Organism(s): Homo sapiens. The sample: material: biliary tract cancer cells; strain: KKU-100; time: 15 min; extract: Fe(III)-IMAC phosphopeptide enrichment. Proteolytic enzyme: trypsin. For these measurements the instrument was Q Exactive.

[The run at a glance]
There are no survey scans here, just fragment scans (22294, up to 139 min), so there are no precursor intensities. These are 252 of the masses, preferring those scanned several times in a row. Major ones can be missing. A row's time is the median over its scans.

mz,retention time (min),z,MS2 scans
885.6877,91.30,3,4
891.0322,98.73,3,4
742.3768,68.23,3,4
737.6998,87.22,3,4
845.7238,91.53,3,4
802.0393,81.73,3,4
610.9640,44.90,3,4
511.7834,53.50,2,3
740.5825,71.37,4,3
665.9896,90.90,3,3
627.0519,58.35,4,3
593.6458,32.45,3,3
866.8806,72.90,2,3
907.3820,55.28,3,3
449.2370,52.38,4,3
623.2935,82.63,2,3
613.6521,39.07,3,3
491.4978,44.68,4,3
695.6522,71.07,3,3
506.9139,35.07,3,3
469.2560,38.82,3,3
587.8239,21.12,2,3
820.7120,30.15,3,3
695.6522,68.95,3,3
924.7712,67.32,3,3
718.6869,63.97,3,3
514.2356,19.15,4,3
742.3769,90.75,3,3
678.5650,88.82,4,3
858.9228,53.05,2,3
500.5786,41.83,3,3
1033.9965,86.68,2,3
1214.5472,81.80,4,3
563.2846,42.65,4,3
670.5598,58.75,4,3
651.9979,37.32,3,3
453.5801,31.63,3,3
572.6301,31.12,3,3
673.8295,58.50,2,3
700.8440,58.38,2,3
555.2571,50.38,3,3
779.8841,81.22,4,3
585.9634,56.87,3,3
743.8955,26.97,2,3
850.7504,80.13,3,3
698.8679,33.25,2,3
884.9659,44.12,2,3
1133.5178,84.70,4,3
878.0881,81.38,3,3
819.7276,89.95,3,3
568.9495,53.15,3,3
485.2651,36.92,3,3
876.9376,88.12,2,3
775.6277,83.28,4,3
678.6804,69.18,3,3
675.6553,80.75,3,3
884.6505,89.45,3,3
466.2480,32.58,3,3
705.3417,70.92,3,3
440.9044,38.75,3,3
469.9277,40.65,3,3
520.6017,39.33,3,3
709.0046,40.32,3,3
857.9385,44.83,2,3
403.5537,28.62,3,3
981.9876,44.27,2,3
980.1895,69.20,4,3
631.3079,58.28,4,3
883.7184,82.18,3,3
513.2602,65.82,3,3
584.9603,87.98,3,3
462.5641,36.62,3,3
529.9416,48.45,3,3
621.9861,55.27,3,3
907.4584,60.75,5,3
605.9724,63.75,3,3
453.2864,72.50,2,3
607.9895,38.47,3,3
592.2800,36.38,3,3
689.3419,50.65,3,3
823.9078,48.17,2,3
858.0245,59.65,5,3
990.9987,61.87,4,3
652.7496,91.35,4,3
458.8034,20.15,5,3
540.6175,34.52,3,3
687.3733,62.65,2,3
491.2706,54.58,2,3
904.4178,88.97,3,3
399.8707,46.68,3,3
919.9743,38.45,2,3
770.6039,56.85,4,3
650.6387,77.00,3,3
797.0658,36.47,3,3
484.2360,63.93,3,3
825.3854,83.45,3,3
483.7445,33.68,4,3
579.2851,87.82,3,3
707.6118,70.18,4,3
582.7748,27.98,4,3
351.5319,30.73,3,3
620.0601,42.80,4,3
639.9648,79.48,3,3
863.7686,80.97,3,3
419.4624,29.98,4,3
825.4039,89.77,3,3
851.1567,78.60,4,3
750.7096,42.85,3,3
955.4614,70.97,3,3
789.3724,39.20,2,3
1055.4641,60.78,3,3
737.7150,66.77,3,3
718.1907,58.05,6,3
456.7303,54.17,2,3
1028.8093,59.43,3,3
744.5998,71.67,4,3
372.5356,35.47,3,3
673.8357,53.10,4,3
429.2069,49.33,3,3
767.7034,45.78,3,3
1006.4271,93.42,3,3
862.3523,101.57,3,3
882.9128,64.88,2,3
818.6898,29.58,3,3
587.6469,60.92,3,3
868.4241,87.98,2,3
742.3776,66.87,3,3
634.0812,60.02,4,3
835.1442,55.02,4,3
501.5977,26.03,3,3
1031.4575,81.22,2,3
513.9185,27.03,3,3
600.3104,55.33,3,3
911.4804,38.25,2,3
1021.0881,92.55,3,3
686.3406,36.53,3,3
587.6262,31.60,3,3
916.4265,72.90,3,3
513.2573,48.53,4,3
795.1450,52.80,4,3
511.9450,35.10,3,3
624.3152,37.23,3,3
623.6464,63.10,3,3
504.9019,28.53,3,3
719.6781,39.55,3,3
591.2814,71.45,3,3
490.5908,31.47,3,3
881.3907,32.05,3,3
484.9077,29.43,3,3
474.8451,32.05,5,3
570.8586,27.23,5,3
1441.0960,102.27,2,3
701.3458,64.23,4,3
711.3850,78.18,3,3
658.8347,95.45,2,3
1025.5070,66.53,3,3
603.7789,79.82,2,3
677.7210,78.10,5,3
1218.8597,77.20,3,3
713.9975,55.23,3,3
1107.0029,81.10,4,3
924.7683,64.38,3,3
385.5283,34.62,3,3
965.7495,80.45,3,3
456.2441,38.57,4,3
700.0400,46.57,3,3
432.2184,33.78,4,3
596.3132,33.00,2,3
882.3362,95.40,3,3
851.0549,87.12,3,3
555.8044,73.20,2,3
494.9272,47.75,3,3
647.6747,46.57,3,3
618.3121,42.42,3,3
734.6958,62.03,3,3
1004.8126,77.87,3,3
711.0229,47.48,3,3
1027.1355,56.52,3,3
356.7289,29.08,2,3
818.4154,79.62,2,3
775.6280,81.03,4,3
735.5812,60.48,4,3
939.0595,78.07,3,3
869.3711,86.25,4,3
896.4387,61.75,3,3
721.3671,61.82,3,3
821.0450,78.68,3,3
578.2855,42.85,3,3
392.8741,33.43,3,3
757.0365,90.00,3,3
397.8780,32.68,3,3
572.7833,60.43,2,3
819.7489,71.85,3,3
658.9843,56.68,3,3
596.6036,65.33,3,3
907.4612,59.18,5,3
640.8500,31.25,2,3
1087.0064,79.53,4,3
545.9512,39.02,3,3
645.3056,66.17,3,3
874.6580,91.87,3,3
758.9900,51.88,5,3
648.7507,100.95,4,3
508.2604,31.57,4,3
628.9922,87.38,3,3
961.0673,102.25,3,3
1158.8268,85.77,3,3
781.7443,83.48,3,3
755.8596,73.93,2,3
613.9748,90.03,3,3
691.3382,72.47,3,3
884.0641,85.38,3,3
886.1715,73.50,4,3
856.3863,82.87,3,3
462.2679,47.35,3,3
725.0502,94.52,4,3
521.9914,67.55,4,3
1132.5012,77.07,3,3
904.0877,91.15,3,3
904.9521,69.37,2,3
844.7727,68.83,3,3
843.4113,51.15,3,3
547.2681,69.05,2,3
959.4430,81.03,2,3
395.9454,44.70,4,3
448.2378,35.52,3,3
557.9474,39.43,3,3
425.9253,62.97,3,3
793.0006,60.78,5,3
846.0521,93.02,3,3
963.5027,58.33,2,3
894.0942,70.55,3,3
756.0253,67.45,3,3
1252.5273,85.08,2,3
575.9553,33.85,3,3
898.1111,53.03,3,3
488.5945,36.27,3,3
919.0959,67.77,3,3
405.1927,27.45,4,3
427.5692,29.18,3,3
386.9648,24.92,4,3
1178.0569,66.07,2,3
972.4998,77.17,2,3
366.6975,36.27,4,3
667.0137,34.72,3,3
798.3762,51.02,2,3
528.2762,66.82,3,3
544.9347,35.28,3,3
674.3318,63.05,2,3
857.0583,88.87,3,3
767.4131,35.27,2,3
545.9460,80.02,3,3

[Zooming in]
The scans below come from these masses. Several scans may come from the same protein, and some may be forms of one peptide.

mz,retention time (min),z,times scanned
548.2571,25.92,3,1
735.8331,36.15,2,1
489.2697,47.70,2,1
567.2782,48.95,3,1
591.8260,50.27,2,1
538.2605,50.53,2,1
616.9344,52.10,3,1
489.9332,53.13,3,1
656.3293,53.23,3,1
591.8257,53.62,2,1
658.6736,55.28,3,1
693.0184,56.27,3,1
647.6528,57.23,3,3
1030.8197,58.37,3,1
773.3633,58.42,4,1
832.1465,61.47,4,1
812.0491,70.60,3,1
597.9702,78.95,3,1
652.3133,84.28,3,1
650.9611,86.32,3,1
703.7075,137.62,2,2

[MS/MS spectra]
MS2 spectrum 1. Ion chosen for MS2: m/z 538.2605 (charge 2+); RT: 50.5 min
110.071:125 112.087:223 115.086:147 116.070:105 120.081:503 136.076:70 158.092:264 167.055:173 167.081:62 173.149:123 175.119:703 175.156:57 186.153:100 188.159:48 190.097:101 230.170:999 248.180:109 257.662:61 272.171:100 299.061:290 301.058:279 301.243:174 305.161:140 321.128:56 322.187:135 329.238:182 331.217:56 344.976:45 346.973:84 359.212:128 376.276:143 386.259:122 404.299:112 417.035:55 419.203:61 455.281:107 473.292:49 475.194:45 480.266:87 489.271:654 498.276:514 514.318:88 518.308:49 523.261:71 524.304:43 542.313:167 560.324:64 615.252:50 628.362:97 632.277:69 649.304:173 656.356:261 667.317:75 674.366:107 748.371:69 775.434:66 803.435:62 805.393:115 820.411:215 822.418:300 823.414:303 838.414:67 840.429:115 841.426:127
Suggested sequence: (+229.16)-VGS(+79.97)SNFR
P(correct): 0.70
Other contenders: (+229.16)-VGSS(+79.97)NFR - 0.30
Labelled peaks for the leading candidate: 112.087 is imm(R-NH3), 120.081 is imm(F), 158.092 is y1-NH3+, 175.119 is y1+, 230.170 is whole tag, 301.243 is a1+, 305.161 is y2-NH3+, 322.187 is y2+, 329.238 is b1+, 386.259 is b2+, 419.203 is y3-NH3+, 455.281 is b3-H3PO4+, 489.271 is prec-H3PO4++, 523.261 is y4+, 542.313 is b4-H3PO4+, 649.304 is y6-H3PO4+, 656.356 is b5-H3PO4+

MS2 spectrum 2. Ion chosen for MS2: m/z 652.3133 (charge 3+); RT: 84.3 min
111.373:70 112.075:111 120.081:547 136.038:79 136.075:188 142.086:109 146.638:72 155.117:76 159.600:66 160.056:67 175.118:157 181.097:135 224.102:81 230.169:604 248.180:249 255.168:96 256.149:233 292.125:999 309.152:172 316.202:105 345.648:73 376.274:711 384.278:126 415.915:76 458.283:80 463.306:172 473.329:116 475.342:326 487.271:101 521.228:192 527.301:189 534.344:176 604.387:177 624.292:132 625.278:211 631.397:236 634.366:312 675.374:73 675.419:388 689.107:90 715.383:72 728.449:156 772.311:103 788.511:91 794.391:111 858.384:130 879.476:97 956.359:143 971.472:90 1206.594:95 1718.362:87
Suggested sequence: (+229.16)-S(+79.97)LDM(+15.99)DS(+79.97)IIAEVK(+229.16)
P(correct): 0.99
Labelled peaks: 230.169 is whole tag, 376.274 is y1+, 475.342 is y2+, 527.301 is b3-H3PO4+, 604.387 is y3+, 625.278 is b3+, 675.419 is y4+, 772.311 is b4+, 788.511 is y5+, 956.359 is b6-H3PO4+

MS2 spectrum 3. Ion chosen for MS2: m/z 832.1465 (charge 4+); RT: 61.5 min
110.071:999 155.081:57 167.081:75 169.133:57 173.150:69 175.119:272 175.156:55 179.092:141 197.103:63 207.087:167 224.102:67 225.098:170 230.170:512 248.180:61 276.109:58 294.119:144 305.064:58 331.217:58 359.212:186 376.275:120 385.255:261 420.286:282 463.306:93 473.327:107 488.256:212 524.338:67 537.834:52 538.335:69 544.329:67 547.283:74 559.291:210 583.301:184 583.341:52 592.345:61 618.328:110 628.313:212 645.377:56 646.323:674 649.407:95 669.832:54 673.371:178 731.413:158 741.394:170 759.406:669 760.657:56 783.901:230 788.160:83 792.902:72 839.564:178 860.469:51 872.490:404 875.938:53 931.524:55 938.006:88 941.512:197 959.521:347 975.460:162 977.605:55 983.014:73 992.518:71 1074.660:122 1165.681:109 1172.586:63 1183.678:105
Suggested sequence: (+229.16)-EEASLLSHS(+79.97)PGTS(+79.97)NQSQPC(+57.02)SPK(+229.16)PIR
P(correct): 0.35
Other contenders: (+229.16)-EEASLLSHS(+79.97)PGTSNQS(+79.97)QPC(+57.02)SPK(+229.16)PIR - 0.30; (+229.16)-EEASLLSHS(+79.97)PGT(+79.97)SNQSQPC(+57.02)SPK(+229.16)PIR - 0.20; (+229.16)-EEASLLSHS(+79.97)PGTSNQSQPC(+57.02)S(+79.97)PK(+229.16)PIR - 0.10
Labelled peaks for the leading candidate: 110.071 is imm(H), 155.081 is PG internal, 175.119 is y1+, 197.103 is SH-CO internal, 207.087 is SH-H2O internal, 225.098 is SH internal, 230.170 is whole tag, 305.064 is HS(+79.97) internal, 331.217 is a1+, 359.212 is b1+, 385.255 is y3+, 420.286 is y5++, 488.256 is b2+, 559.291 is b3+, 583.301 is b9-H3PO4++, 583.341 is y8-H2O++, 592.345 is y8++, 618.328 is a4+, 628.313 is b4-H2O+, 646.323 is b4+, 731.413 is a5+, 741.394 is b5-H2O+, 759.406 is b5+, 839.564 is y5+, 872.490 is b6+, 931.524 is a7+, 941.512 is b7-H2O+, 959.521 is b7+, 983.014 is y16-H3PO4++, 1183.678 is y8+

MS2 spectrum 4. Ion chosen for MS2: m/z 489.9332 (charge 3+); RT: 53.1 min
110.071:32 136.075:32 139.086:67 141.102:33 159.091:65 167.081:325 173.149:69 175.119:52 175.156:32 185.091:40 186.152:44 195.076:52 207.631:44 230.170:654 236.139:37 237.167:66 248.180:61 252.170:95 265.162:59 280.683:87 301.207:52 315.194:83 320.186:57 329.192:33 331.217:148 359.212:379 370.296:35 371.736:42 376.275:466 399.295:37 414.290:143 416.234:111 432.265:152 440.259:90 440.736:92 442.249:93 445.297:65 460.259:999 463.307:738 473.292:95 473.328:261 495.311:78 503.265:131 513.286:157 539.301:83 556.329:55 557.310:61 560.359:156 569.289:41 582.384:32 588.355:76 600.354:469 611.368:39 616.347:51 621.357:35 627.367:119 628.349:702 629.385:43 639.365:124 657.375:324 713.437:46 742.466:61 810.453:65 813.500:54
Suggested sequence: (+229.16)-ETPAIS(+79.97)PSK(+229.16)
P(correct): 0.99
Labelled peaks: 167.081 is PS-H2O internal, 185.091 is PS internal, 230.170 is whole tag, 280.683 is y3++, 315.194 is y4-H3PO4++, 331.217 is a1+, 359.212 is b1+, 371.736 is y5-H3PO4++, 376.275 is y1+, 432.265 is a2+, 442.249 is b2-H2O+, 445.297 is y2-H2O+, 460.259 is b2+, 463.307 is y2+, 539.301 is b3-H2O+, 557.310 is b3+, 560.359 is y3+, 600.354 is a4+, 628.349 is b4+, 629.385 is y4-H3PO4+, 742.466 is y5-H3PO4+, 810.453 is b6-H3PO4+, 813.500 is y6-H3PO4+

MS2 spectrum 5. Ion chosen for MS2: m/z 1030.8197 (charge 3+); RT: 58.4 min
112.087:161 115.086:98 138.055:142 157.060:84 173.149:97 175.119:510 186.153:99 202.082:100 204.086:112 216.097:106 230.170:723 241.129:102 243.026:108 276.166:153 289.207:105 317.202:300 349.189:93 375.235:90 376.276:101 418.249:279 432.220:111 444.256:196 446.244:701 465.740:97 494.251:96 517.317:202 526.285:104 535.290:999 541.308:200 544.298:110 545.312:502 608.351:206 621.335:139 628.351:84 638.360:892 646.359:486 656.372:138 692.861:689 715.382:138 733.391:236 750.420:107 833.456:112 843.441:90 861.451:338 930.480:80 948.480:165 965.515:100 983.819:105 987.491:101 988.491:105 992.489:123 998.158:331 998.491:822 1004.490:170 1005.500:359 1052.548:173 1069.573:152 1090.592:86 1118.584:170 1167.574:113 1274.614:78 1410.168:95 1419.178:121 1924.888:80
Suggested sequence: (+229.16)-SEVTSQSGLSNSSDSLDSSTRPPS(+79.97)VTR
P(correct): 0.90
Labelled peaks: 112.087 is imm(R-NH3), 175.119 is y1+, 202.082 is SN internal, 216.097 is SQ internal, 230.170 is whole tag, 276.166 is y2+, 289.207 is a1+, 317.202 is b1+, 375.235 is y3+, 418.249 is a2+, 432.220 is SSTR internal, 444.256 is y4-H3PO4+, 446.244 is b2+, 517.317 is a3+, 535.290 is y10-H3PO4++, 541.308 is y5-H3PO4+, 545.312 is b3+, 628.351 is b4-H2O+, 638.360 is y6-H3PO4+, 646.359 is b4+, 692.861 is y13-H3PO4++, 715.382 is b5-H2O+, 733.391 is b5+, 833.456 is a6+, 843.441 is b6-H2O+, 861.451 is b6+, 930.480 is b7-H2O+, 948.480 is b7+, 987.491 is b8-H2O+, 988.491 is b8-H2O+ iso1, 998.158 is prec-H3PO4+++, 998.491 is prec-H3PO4+++ iso1, 1005.500 is b8+, 1069.573 is y10-H3PO4+, 1090.592 is a9+, 1118.584 is b9+

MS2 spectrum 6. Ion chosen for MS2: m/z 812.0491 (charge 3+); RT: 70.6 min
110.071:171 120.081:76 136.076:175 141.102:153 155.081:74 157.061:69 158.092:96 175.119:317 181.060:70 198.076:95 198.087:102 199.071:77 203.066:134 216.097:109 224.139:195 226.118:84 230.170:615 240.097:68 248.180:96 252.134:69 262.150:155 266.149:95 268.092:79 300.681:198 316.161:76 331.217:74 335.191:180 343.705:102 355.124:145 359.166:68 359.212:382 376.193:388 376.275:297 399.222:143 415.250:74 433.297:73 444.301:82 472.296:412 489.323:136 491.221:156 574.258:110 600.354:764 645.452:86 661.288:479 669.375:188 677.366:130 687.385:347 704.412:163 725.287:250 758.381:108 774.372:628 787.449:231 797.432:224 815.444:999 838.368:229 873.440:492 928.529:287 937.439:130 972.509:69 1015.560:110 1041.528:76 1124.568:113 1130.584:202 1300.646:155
Suggested sequence: (+229.16)-ELQSQISDTS(+79.97)VVLSM(+15.99)DNSR
P(correct): 0.50
Other contenders: (+229.16)-ELQSQISDT(+79.97)SVVLSM(+15.99)DNSR - 0.45
Labelled peaks for the leading candidate: 158.092 is y1-NH3+, 175.119 is y1+, 198.087 is QS-H2O internal, 203.066 is SD internal, 216.097 is QS internal, 230.170 is whole tag, 262.150 is y2+, 331.217 is a1+, 359.166 is y3-NH3+, 359.212 is b1+, 376.193 is y3+, 444.301 is a2+, 472.296 is b2+, 491.221 is y4+, 574.258 is y5-CH4SO+, 600.354 is b3+, 661.288 is y6-CH4SO+, 669.375 is b4-H2O+, 687.385 is b4+, 725.287 is y6+, 774.372 is y7-CH4SO+, 787.449 is a5+, 797.432 is b5-H2O+, 815.444 is b5+, 838.368 is y7+, 873.440 is y8-CH4SO+, 928.529 is b6+, 937.439 is y8+, 972.509 is y9-CH4SO+, 1015.560 is b7+, 1130.584 is b8+, 1300.646 is b10-H3PO4+

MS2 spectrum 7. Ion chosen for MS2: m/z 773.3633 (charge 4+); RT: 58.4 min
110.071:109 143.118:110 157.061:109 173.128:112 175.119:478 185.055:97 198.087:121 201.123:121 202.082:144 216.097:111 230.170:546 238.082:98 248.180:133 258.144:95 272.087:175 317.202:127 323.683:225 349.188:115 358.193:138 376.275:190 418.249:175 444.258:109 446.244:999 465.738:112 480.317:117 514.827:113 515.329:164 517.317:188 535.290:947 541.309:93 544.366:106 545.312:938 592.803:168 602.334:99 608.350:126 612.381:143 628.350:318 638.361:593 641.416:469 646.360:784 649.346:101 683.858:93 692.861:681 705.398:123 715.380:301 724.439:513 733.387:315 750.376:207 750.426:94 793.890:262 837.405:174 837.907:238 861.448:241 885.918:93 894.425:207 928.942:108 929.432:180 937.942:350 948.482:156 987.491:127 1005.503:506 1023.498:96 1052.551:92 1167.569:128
Same neutral mass as scan 5, in a different charge state and at about the same time. Recurring here: scan 5's b2+, b3+, b4+, b5+, b6+, b7+, b8+ and y1+.
Suggested sequence: (+229.16)-SEVTSQSGLSNSSDSLDSSTRPPS(+79.97)VTR
P(correct): 0.60
Other contenders: (+229.16)-SEVTSQSGLSNSSDSLDSSTRPPSVT(+79.97)R - 0.40
Labelled peaks for the leading candidate: 173.128 is VT-CO internal, 175.119 is y1+, 198.087 is SQ-H2O internal, 201.123 is VT internal, 202.082 is SN internal, 216.097 is SQ internal, 230.170 is whole tag, 258.144 is SGL internal, 317.202 is b1+, 418.249 is a2+, 444.258 is y4-H3PO4+, 446.244 is b2+, 517.317 is a3+, 535.290 is y10-H3PO4++, 541.309 is y5-H3PO4+, 545.312 is b3+, 592.803 is y11-H3PO4++, 628.350 is b4-H2O+, 638.361 is y6-H3PO4+, 646.360 is b4+, 649.346 is y12-H3PO4++, 692.861 is y13-H3PO4++, 705.398 is a5+, 715.380 is b5-H2O+, 733.387 is b5+, 750.376 is y14-H3PO4++, 793.890 is y15-H3PO4++, 837.405 is y16-H3PO4++, 837.907 is y16-H3PO4++ iso1, 861.448 is b6+, 894.425 is y17-H3PO4++, 937.942 is y18-H3PO4++, 948.482 is b7+, 987.491 is b8-H2O+, 1005.503 is b8+

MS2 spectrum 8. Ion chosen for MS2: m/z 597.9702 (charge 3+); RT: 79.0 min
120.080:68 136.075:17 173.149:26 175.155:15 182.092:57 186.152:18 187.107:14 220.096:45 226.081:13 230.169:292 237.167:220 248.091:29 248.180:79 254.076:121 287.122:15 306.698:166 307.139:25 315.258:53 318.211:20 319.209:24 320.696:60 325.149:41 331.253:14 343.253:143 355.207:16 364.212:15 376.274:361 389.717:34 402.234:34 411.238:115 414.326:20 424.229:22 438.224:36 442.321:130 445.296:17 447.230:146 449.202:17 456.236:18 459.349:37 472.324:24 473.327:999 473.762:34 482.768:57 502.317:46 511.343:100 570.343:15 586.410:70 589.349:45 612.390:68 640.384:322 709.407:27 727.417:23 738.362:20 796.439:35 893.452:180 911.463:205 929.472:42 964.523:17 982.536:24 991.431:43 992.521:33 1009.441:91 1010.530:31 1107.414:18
Suggested sequence: (+229.16)-LVS(+79.97)ESS(+79.97)DVLPK(+229.16)
P(correct): 0.98
Labelled peaks: 230.169 is whole tag, 237.167 is y2++, 315.258 is a1+, 343.253 is b1+, 376.274 is y1+, 414.326 is a2+, 442.321 is b2+, 473.327 is y2+, 511.343 is b3-H3PO4+, 586.410 is y3+, 640.384 is b4-H3PO4+, 727.417 is b5-H3PO4+, 738.362 is b4+, 1009.441 is b7-H3PO4+, 1107.414 is b7+

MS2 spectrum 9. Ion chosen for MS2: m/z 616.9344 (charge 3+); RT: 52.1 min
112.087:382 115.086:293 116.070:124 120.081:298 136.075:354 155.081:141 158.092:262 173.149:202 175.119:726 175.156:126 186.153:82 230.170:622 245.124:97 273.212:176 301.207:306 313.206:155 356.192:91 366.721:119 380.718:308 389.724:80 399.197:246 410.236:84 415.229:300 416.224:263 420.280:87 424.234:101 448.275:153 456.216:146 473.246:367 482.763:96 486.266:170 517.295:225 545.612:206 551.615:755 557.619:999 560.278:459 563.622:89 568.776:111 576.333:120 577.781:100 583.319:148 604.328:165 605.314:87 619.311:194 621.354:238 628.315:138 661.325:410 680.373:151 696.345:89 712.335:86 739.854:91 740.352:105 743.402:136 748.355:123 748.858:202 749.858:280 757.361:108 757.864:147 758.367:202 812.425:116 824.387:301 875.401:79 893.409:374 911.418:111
Suggested sequence: (+229.16)-AFS(+79.97)SRS(+79.97)YTSGPGSR
P(correct): 0.90
Labelled peaks: 112.087 is imm(R-NH3), 120.081 is imm(F), 136.075 is imm(Y), 155.081 is GP internal, 158.092 is y1-NH3+, 175.119 is y1+, 230.170 is whole tag, 245.124 is y2-NH3+, 273.212 is a1+, 301.207 is b1+, 380.718 is b5-H3PO4++, 399.197 is y4-NH3+, 416.224 is y4+, 420.280 is a2+, 448.275 is b2+, 456.216 is y5-NH3+, 473.246 is y5+, 517.295 is b3-H3PO4+, 560.278 is y6+, 568.776 is y11-H3PO4++, 604.328 is b4-H3PO4+, 661.325 is y7+, 824.387 is y8+, 893.409 is y9-H3PO4+

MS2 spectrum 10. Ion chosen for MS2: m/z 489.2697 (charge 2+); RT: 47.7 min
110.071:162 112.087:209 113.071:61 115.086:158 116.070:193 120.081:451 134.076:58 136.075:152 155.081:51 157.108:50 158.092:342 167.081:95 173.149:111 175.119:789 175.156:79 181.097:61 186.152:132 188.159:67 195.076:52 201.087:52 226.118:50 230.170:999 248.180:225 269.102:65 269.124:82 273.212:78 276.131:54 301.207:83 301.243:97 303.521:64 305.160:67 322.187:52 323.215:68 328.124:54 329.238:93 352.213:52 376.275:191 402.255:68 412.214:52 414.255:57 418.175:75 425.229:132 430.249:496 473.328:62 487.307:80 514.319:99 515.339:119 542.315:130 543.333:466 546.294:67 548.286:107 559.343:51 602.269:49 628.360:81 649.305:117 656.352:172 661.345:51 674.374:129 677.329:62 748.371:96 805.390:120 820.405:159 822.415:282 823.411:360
Suggested sequence: (+229.16)-VGS(-18.01)SNFR
P(correct): 0.45
Other contenders: (+229.16)-VGSS(-18.01)NFR - 0.45
Labelled peaks for the leading candidate: 112.087 is imm(R-NH3), 120.081 is imm(F), 157.108 is y1-H2O+, 158.092 is y1-NH3+, 175.119 is y1+, 230.170 is whole tag, 301.243 is a1+, 305.160 is y2-NH3+, 322.187 is y2+, 328.124 is GS(-18.01)SN internal, 329.238 is b1+, 418.175 is S(-18.01)SNF internal, 514.319 is a4+, 542.315 is b4+, 628.360 is a5+, 649.305 is y6+, 656.352 is b5+

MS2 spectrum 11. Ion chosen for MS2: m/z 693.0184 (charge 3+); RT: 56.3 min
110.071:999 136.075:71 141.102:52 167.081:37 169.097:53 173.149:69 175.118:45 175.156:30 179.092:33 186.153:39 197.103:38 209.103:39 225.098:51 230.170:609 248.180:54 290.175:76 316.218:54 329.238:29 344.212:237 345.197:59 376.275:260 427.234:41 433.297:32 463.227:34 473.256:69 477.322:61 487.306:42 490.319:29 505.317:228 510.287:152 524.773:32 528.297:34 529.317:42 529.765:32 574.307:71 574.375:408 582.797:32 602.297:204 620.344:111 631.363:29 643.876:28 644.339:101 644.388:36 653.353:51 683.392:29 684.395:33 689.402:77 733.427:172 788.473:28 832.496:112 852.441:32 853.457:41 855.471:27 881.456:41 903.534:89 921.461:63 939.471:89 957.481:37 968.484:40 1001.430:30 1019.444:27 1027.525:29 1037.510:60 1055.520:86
Suggested sequence: (+229.16)-NPSPAS(+79.97)SSHAVLDEK(+229.16)
P(correct): 0.40
Other contenders: (+229.16)-NPS(+79.97)PASSSHAVLDEK(+229.16) - 0.25; (+229.16)-NPSPASS(+79.97)SHAVLDEK(+229.16) - 0.20; (+229.16)-NPSPASSS(+79.97)HAVLDEK(+229.16) - 0.10
Labelled peaks for the leading candidate: 110.071 is imm(H), 141.102 is PA-CO internal, 169.097 is PA internal, 197.103 is SH-CO internal, 209.103 is HA internal, 225.098 is SH internal, 230.170 is whole tag, 316.218 is a1+, 344.212 is b1+, 376.275 is y1+, 487.306 is y2-H2O+, 505.317 is y2+, 510.287 is b3-H2O+, 528.297 is b3+, 620.344 is y3+, 733.427 is y4+, 832.496 is y5+, 852.441 is b7-H3PO4+, 903.534 is y6+, 939.471 is b8-H3PO4+, 1019.444 is b8-H2O+

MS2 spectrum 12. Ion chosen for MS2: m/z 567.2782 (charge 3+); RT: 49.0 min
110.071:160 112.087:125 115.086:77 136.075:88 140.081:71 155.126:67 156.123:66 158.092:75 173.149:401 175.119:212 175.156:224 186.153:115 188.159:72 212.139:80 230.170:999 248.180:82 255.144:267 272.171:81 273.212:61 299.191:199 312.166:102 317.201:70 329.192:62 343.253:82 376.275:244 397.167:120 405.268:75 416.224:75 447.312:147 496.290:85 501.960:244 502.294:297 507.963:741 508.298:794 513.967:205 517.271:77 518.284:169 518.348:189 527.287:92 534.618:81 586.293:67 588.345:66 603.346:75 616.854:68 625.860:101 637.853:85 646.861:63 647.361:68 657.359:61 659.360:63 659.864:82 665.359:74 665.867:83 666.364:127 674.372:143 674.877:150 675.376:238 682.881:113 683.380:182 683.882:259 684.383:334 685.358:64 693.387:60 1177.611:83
Suggested sequence: (+229.16)-S(+79.97)YK(+229.16)VS(+79.97)TSGPR
P(correct): 0.75
Other contenders: (+229.16)-SY(+79.97)K(+229.16)VS(+79.97)TSGPR - 0.15
Labelled peaks for the leading candidate: 112.087 is imm(R-NH3), 136.075 is imm(Y), 158.092 is y1-NH3+, 175.119 is y1+, 230.170 is whole tag, 255.144 is y2-NH3+, 272.171 is y2+, 312.166 is y3-NH3+, 329.192 is y3+, 397.167 is b1+, 416.224 is y4+, 517.271 is y5+, 534.618 is prec-H3PO4+++, 586.293 is y6-H3PO4+, 603.346 is y9-H3PO4++, 685.358 is y7-H3PO4+

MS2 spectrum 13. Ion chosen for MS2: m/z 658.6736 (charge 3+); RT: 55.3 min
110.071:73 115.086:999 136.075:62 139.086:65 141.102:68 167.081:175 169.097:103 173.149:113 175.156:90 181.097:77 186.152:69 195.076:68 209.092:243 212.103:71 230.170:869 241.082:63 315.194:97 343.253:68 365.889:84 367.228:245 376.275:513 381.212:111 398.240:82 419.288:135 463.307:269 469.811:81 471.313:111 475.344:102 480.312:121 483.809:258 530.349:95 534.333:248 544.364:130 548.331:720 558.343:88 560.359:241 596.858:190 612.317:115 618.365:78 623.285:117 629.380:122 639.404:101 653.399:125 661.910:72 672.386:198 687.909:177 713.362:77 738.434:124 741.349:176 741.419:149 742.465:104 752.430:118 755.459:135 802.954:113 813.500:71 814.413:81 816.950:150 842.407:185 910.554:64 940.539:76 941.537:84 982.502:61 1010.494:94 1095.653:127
Suggested sequence: (+229.16)-MPC(+57.02)SEETPAIS(-18.01)PSK(+229.16)
P(correct): 0.40
Labelled peaks: 230.170 is whole tag, 315.194 is y4++, 376.275 is y1+, 463.307 is y2+, 560.359 is y3+, 629.380 is y4+, 742.465 is y5+, 813.500 is y6+, 910.554 is y7+

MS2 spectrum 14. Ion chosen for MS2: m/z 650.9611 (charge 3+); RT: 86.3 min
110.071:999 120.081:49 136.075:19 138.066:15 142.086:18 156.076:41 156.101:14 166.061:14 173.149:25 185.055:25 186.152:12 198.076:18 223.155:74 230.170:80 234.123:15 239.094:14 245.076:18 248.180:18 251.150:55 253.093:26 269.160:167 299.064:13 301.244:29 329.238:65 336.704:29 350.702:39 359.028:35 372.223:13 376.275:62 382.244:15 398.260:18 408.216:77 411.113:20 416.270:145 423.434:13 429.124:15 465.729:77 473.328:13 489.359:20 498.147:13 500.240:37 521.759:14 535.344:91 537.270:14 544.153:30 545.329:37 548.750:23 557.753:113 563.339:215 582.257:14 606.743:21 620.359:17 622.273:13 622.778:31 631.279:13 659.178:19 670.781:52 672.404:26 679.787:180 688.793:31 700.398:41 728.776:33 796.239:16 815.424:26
Suggested sequence: (+229.16)-VSFHDDS(+79.97)DEDLLHI
P(correct): 0.99
Labelled peaks: 110.071 is imm(H), 120.081 is imm(F), 230.170 is whole tag, 245.076 is DE internal, 251.150 is y2-H2O+, 253.093 is HD internal, 269.160 is y2+, 301.244 is a1+, 329.238 is b1+, 350.702 is b4++, 382.244 is y3+, 398.260 is b2-H2O+, 408.216 is b5++, 416.270 is b2+, 465.729 is b6++, 500.240 is b7-H3PO4++, 535.344 is a3+, 545.329 is b3-H2O+, 557.753 is b8-H3PO4++, 563.339 is b3+, 606.743 is b8++, 622.273 is b9-H3PO4++, 672.404 is a4+, 679.787 is b10-H3PO4++, 700.398 is b4+, 728.776 is b10++, 815.424 is b5+

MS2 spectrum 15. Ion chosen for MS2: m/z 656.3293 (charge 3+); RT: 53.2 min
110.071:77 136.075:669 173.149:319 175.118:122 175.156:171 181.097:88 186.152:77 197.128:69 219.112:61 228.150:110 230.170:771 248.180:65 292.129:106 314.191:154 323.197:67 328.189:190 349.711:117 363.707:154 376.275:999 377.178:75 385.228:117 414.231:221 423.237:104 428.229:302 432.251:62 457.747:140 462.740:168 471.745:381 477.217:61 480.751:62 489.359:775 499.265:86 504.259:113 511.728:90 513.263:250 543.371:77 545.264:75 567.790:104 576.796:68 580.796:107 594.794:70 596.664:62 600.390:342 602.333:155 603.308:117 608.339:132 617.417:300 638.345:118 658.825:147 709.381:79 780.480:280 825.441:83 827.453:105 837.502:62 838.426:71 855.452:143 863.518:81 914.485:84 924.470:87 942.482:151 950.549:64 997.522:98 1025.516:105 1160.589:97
Suggested sequence: (+229.16)-S(+79.97)RAEAESM(+15.99)YQIK(+229.16)
P(correct): 0.99
Labelled peaks: 136.075 is imm(Y), 228.150 is b2-H3PO4++, 230.170 is whole tag, 292.129 is YQ internal, 328.189 is b4-H3PO4++, 363.707 is b5-H3PO4++, 376.275 is y1+, 377.178 is b4++, 428.229 is b6-H3PO4++, 471.745 is b7-H3PO4++, 477.217 is b6++, 489.359 is y2+, 499.265 is y6-NH3++, 511.728 is b7-H2O++, 545.264 is b8-H3PO4++, 600.390 is y3-NH3+, 617.417 is y3+, 780.480 is y4+, 855.452 is b6-H3PO4+, 863.518 is y5-CH4SO+, 942.482 is b7-H3PO4+, 950.549 is y6-CH4SO+, 997.522 is y6-NH3+

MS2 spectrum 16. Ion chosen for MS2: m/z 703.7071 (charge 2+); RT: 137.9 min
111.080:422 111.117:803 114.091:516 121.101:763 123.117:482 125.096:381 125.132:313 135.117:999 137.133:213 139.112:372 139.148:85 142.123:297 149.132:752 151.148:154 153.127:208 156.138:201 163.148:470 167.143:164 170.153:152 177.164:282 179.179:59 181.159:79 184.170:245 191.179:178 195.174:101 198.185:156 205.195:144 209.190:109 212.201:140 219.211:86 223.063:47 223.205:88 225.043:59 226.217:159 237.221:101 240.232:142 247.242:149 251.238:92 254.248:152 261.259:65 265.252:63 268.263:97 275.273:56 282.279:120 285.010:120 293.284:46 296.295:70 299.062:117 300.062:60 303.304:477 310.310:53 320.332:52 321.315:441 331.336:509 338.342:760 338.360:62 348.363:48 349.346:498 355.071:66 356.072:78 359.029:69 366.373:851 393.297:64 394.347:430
Suggested sequence: unassigned

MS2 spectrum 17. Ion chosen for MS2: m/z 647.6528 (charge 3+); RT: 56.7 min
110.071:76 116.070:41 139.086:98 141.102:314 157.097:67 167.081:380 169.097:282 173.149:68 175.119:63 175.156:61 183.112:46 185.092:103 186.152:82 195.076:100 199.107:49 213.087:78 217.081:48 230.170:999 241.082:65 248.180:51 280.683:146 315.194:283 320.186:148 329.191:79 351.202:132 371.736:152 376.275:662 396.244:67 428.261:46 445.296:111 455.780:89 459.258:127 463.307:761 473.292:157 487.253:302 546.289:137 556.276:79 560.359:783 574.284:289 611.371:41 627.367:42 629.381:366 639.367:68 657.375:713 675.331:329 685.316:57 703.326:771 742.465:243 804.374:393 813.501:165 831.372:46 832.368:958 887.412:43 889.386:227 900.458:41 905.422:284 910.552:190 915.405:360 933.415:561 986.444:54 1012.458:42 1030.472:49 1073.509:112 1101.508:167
Compared with scan 4, the neutral mass is about 473.16 Da heavier. Recurring here: that scan's y1+, y2+, y3+ and y3++. Shifted by that mass: scan 4's b1+ to 832.368 (b5+ here), b2+ to 933.415 (b6+ here), b3+ to 1030.472 (b7+ here), b4+ to 1101.508 (b8+ here).
Suggested sequence: (+229.16)-PC(+57.02)SEETPAIS(+79.97)PSK(+229.16)
P(correct): 0.99
Labelled peaks: 141.102 is PA-CO internal, 157.097 is PS-CO internal, 167.081 is PS-H2O internal, 169.097 is PA internal, 185.092 is PS internal, 199.107 is TP internal, 217.081 is SE internal, 230.170 is whole tag, 280.683 is y3++, 315.194 is y4-H3PO4++, 371.736 is y5-H3PO4++, 376.275 is y1+, 445.296 is y2-H2O+, 455.780 is y7-H3PO4++, 459.258 is a2+, 463.307 is y2+, 487.253 is b2+, 546.289 is a3+, 556.276 is b3-H2O+, 560.359 is y3+, 574.284 is b3+, 629.381 is y4-H3PO4+, 675.331 is y10-H2O++, 685.316 is b4-H2O+, 703.326 is b4+, 742.465 is y5-H3PO4+, 804.374 is a5+, 813.501 is y6-H3PO4+, 832.368 is b5+, 905.422 is a6+, 910.552 is y7-H3PO4+, 915.405 is b6-H2O+, 933.415 is b6+, 1012.458 is b7-H2O+, 1030.472 is b7+, 1073.509 is a8+, 1101.508 is b8+

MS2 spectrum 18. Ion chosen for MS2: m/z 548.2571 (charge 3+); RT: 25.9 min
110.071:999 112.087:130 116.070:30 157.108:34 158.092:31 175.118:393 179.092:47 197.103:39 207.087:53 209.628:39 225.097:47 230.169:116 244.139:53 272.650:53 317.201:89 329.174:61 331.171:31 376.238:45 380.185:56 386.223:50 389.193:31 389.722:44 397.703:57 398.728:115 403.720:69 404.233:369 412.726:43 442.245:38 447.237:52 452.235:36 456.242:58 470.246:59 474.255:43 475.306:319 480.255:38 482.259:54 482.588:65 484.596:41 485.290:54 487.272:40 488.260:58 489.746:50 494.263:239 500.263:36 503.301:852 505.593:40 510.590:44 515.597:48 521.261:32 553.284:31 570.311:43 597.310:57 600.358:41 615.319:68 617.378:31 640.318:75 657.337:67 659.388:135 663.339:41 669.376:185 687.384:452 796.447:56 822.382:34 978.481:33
Suggested sequence: (+229.16)-SSVPSHSM(+15.99)S(+79.97)SRR
P(correct): 0.50
Other contenders: (+229.16)-SSVPSHSM(+15.99)SS(+79.97)RR - 0.25; (+229.16)-SSVPSHS(+79.97)M(+15.99)SSRR - 0.20
Labelled peaks for the leading candidate: 110.071 is imm(H), 112.087 is imm(R-NH3), 157.108 is y1-H2O+, 158.092 is y1-NH3+, 175.118 is y1+, 197.103 is SH-CO internal, 207.087 is SH-H2O internal, 209.628 is y3++, 225.097 is SH internal, 230.169 is whole tag, 244.139 is y4-H3PO4++, 317.201 is b1+, 376.238 is a2+, 386.223 is b2-H2O+, 403.720 is b6-H2O++, 404.233 is b2+, 412.726 is b6++, 447.237 is b7-H2O++, 456.242 is b7++, 475.306 is a3+, 485.290 is b3-H2O+, 487.272 is y4-H3PO4+, 503.301 is b3+, 515.597 is prec-H3PO4+++, 600.358 is b4+, 659.388 is a5+, 669.376 is b5-H2O+, 687.384 is b5+

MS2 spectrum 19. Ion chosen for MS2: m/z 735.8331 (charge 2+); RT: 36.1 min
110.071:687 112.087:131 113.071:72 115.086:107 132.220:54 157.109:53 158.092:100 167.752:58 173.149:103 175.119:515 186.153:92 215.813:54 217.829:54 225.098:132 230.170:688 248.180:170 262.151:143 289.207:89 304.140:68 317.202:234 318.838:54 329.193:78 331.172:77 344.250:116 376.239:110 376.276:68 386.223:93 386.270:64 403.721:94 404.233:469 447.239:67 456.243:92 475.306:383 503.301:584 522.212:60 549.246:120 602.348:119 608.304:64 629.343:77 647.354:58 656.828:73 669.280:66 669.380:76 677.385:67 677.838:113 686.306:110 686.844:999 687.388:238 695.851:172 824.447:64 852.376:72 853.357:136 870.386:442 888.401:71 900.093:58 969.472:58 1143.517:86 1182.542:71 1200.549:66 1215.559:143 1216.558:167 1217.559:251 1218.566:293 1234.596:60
Suggested sequence: (+229.16)-SSVPSHSMS(+79.97)SR
P(correct): 0.80
Other contenders: (+229.16)-SSVPSHS(+79.97)MSSR - 0.15; (+229.16)-SSVPSHSMSS(+79.97)R - 0.05
Labelled peaks for the leading candidate: 110.071 is imm(H), 112.087 is imm(R-NH3), 157.109 is y1-H2O+, 158.092 is y1-NH3+, 175.119 is y1+, 225.098 is SH internal, 230.170 is whole tag, 262.151 is y2+, 289.207 is a1+, 317.202 is b1+, 331.172 is y3-H3PO4+, 376.239 is a2+, 386.223 is b2-H2O+, 403.721 is b6-H2O++, 404.233 is b2+, 447.239 is b7-H2O++, 456.243 is b7++, 475.306 is a3+, 503.301 is b3+, 549.246 is y5-H3PO4+, 669.380 is b5-H2O+, 686.306 is y6-H3PO4+, 686.844 is prec-H3PO4++, 687.388 is b5+, 824.447 is b6+, 870.386 is y8-H3PO4+

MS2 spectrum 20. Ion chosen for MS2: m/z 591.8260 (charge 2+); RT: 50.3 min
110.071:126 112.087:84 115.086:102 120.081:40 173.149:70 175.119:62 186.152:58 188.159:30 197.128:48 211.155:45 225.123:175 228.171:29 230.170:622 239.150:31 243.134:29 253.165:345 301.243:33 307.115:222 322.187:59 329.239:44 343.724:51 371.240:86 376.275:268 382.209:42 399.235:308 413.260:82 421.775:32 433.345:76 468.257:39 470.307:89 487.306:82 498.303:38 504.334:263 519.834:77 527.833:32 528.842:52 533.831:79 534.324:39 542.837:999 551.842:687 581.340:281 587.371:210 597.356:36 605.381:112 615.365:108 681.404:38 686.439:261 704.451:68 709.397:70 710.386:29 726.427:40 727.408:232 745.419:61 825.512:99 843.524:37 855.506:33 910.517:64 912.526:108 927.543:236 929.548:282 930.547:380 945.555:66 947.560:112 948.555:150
Suggested sequence: (+42.01)-SIRVT(+79.97)QK(+229.16)
P(correct): 0.99
Labelled peaks: 112.087 is imm(R-NH3), 225.123 is b2-H2O+, 230.170 is whole tag, 243.134 is b2+, 343.724 is y4-H3PO4++, 371.240 is a3+, 376.275 is y1+, 382.209 is b3-NH3+, 399.235 is b3+, 421.775 is y5-H3PO4++, 470.307 is a4+, 487.306 is y2-NH3+, 498.303 is b4+, 504.334 is y2+, 542.837 is prec-H3PO4++, 581.340 is b5-H3PO4+, 587.371 is y3-H3PO4+, 686.439 is y4-H3PO4+, 709.397 is b6-H3PO4+

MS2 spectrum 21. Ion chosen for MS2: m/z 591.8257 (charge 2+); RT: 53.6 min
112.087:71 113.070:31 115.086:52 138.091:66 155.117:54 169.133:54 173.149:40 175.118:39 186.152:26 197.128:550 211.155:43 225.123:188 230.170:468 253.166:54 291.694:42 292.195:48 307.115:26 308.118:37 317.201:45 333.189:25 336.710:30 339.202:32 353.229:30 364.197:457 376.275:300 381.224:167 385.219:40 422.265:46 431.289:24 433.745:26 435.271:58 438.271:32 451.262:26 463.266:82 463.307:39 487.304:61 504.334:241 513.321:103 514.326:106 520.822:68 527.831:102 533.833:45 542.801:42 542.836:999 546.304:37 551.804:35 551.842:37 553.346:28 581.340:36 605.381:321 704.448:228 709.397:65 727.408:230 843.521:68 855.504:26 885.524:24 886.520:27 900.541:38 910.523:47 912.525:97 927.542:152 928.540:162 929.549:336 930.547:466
Suggested sequence: (+42.01)-S(+79.97)IRVTQK(+229.16)
P(correct): 0.99
Labelled peaks: 112.087 is imm(R-NH3), 225.123 is b2-H3PO4+, 230.170 is whole tag, 376.275 is y1+, 381.224 is b3-H3PO4+, 422.265 is y5-NH3++, 487.304 is y2-NH3+, 504.334 is y2+, 542.836 is prec-H3PO4++, 581.340 is b5-H3PO4+, 605.381 is y3+, 704.448 is y4+, 709.397 is b6-H3PO4+, 843.521 is y5-NH3+

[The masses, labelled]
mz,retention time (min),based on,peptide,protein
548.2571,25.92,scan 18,(+229.16)-SSVPSHSM(+15.99)S(+79.97)SRR (site uncertain),DLGAP4
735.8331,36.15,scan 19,(+229.16)-SSVPSHSMS(+79.97)SR (site uncertain),DLGAP4
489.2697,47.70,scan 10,(+229.16)-VGS(-18.01)SNFR (site uncertain),KRT8 (or a close relative)
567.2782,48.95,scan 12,(+229.16)-S(+79.97)YK(+229.16)VS(+79.97)TSGPR (site uncertain),KRT8 (or a close relative)
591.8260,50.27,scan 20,(+42.01)-SIRVT(+79.97)QK(+229.16),KRT8 (or a close relative)
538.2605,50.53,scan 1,(+229.16)-VGS(+79.97)SNFR (site uncertain),KRT8 (or a close relative)
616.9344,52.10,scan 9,(+229.16)-AFS(+79.97)SRS(+79.97)YTSGPGSR,KRT8 (or a close relative)
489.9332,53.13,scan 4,(+229.16)-ETPAIS(+79.97)PSK(+229.16),DUT (or a close relative)
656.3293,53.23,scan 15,(+229.16)-S(+79.97)RAEAESM(+15.99)YQIK(+229.16),KRT8 (or a close relative)
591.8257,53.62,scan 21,(+42.01)-S(+79.97)IRVTQK(+229.16),KRT8 (or a close relative)
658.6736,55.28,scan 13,(+229.16)-MPC(+57.02)SEETPAIS(-18.01)PSK(+229.16) (only a guess),"DUT, if the peptide is right"
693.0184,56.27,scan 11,(+229.16)-NPSPAS(+79.97)SSHAVLDEK(+229.16) (site uncertain),ZBTB21
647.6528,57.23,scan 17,(+229.16)-PC(+57.02)SEETPAIS(+79.97)PSK(+229.16),DUT
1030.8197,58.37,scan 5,(+229.16)-SEVTSQSGLSNSSDSLDSSTRPPS(+79.97)VTR,DLGAP4
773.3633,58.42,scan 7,(+229.16)-SEVTSQSGLSNSSDSLDSSTRPPS(+79.97)VTR (site uncertain),DLGAP4
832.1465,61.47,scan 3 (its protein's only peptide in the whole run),(+229.16)-EEASLLSHS(+79.97)PGTS(+79.97)NQSQPC(+57.02)SPK(+229.16)PIR (site uncertain),PCIF1 (rests on one peptide)
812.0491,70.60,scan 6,(+229.16)-ELQSQISDTS(+79.97)VVLSM(+15.99)DNSR (site uncertain),KRT8 (or a close relative)
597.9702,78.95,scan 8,(+229.16)-LVS(+79.97)ESS(+79.97)DVLPK(+229.16),KRT8 (or a close relative)
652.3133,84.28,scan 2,(+229.16)-S(+79.97)LDM(+15.99)DS(+79.97)IIAEVK(+229.16),KRT8 (or a close relative)
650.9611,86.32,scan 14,(+229.16)-VSFHDDS(+79.97)DEDLLHI,IGF2R
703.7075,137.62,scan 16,unlabelled,-

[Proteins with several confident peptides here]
- Scans 1, 2, 6, 8, 9, 10, 12, 15, 20 and 21: 8 peptides of Keratin, type II cytoskeletal 8 (KRT8, P05787). These scans cover residues 2-32, 41-47, 234-264, 274-285 and 473-483 of its 483 residues. 1 of the peptides could also come from a close relative.
- Scans 4 and 17: 2 peptides of Isoform 2 of Deoxyuridine 5'-triphosphate nucleotidohydrolase, mitochondrial (DUT, P33316-2). These scans cover residues 2-14 of its 164 residues. 1 of the peptides could also come from a close relative. Scan 13 may belong here too.
- Scans 5, 7, 18 and 19: 3 peptides of Disks large-associated protein 4 (DLGAP4, Q9Y2H0). These scans cover residues 597-623 and 701-712 of its 992 residues.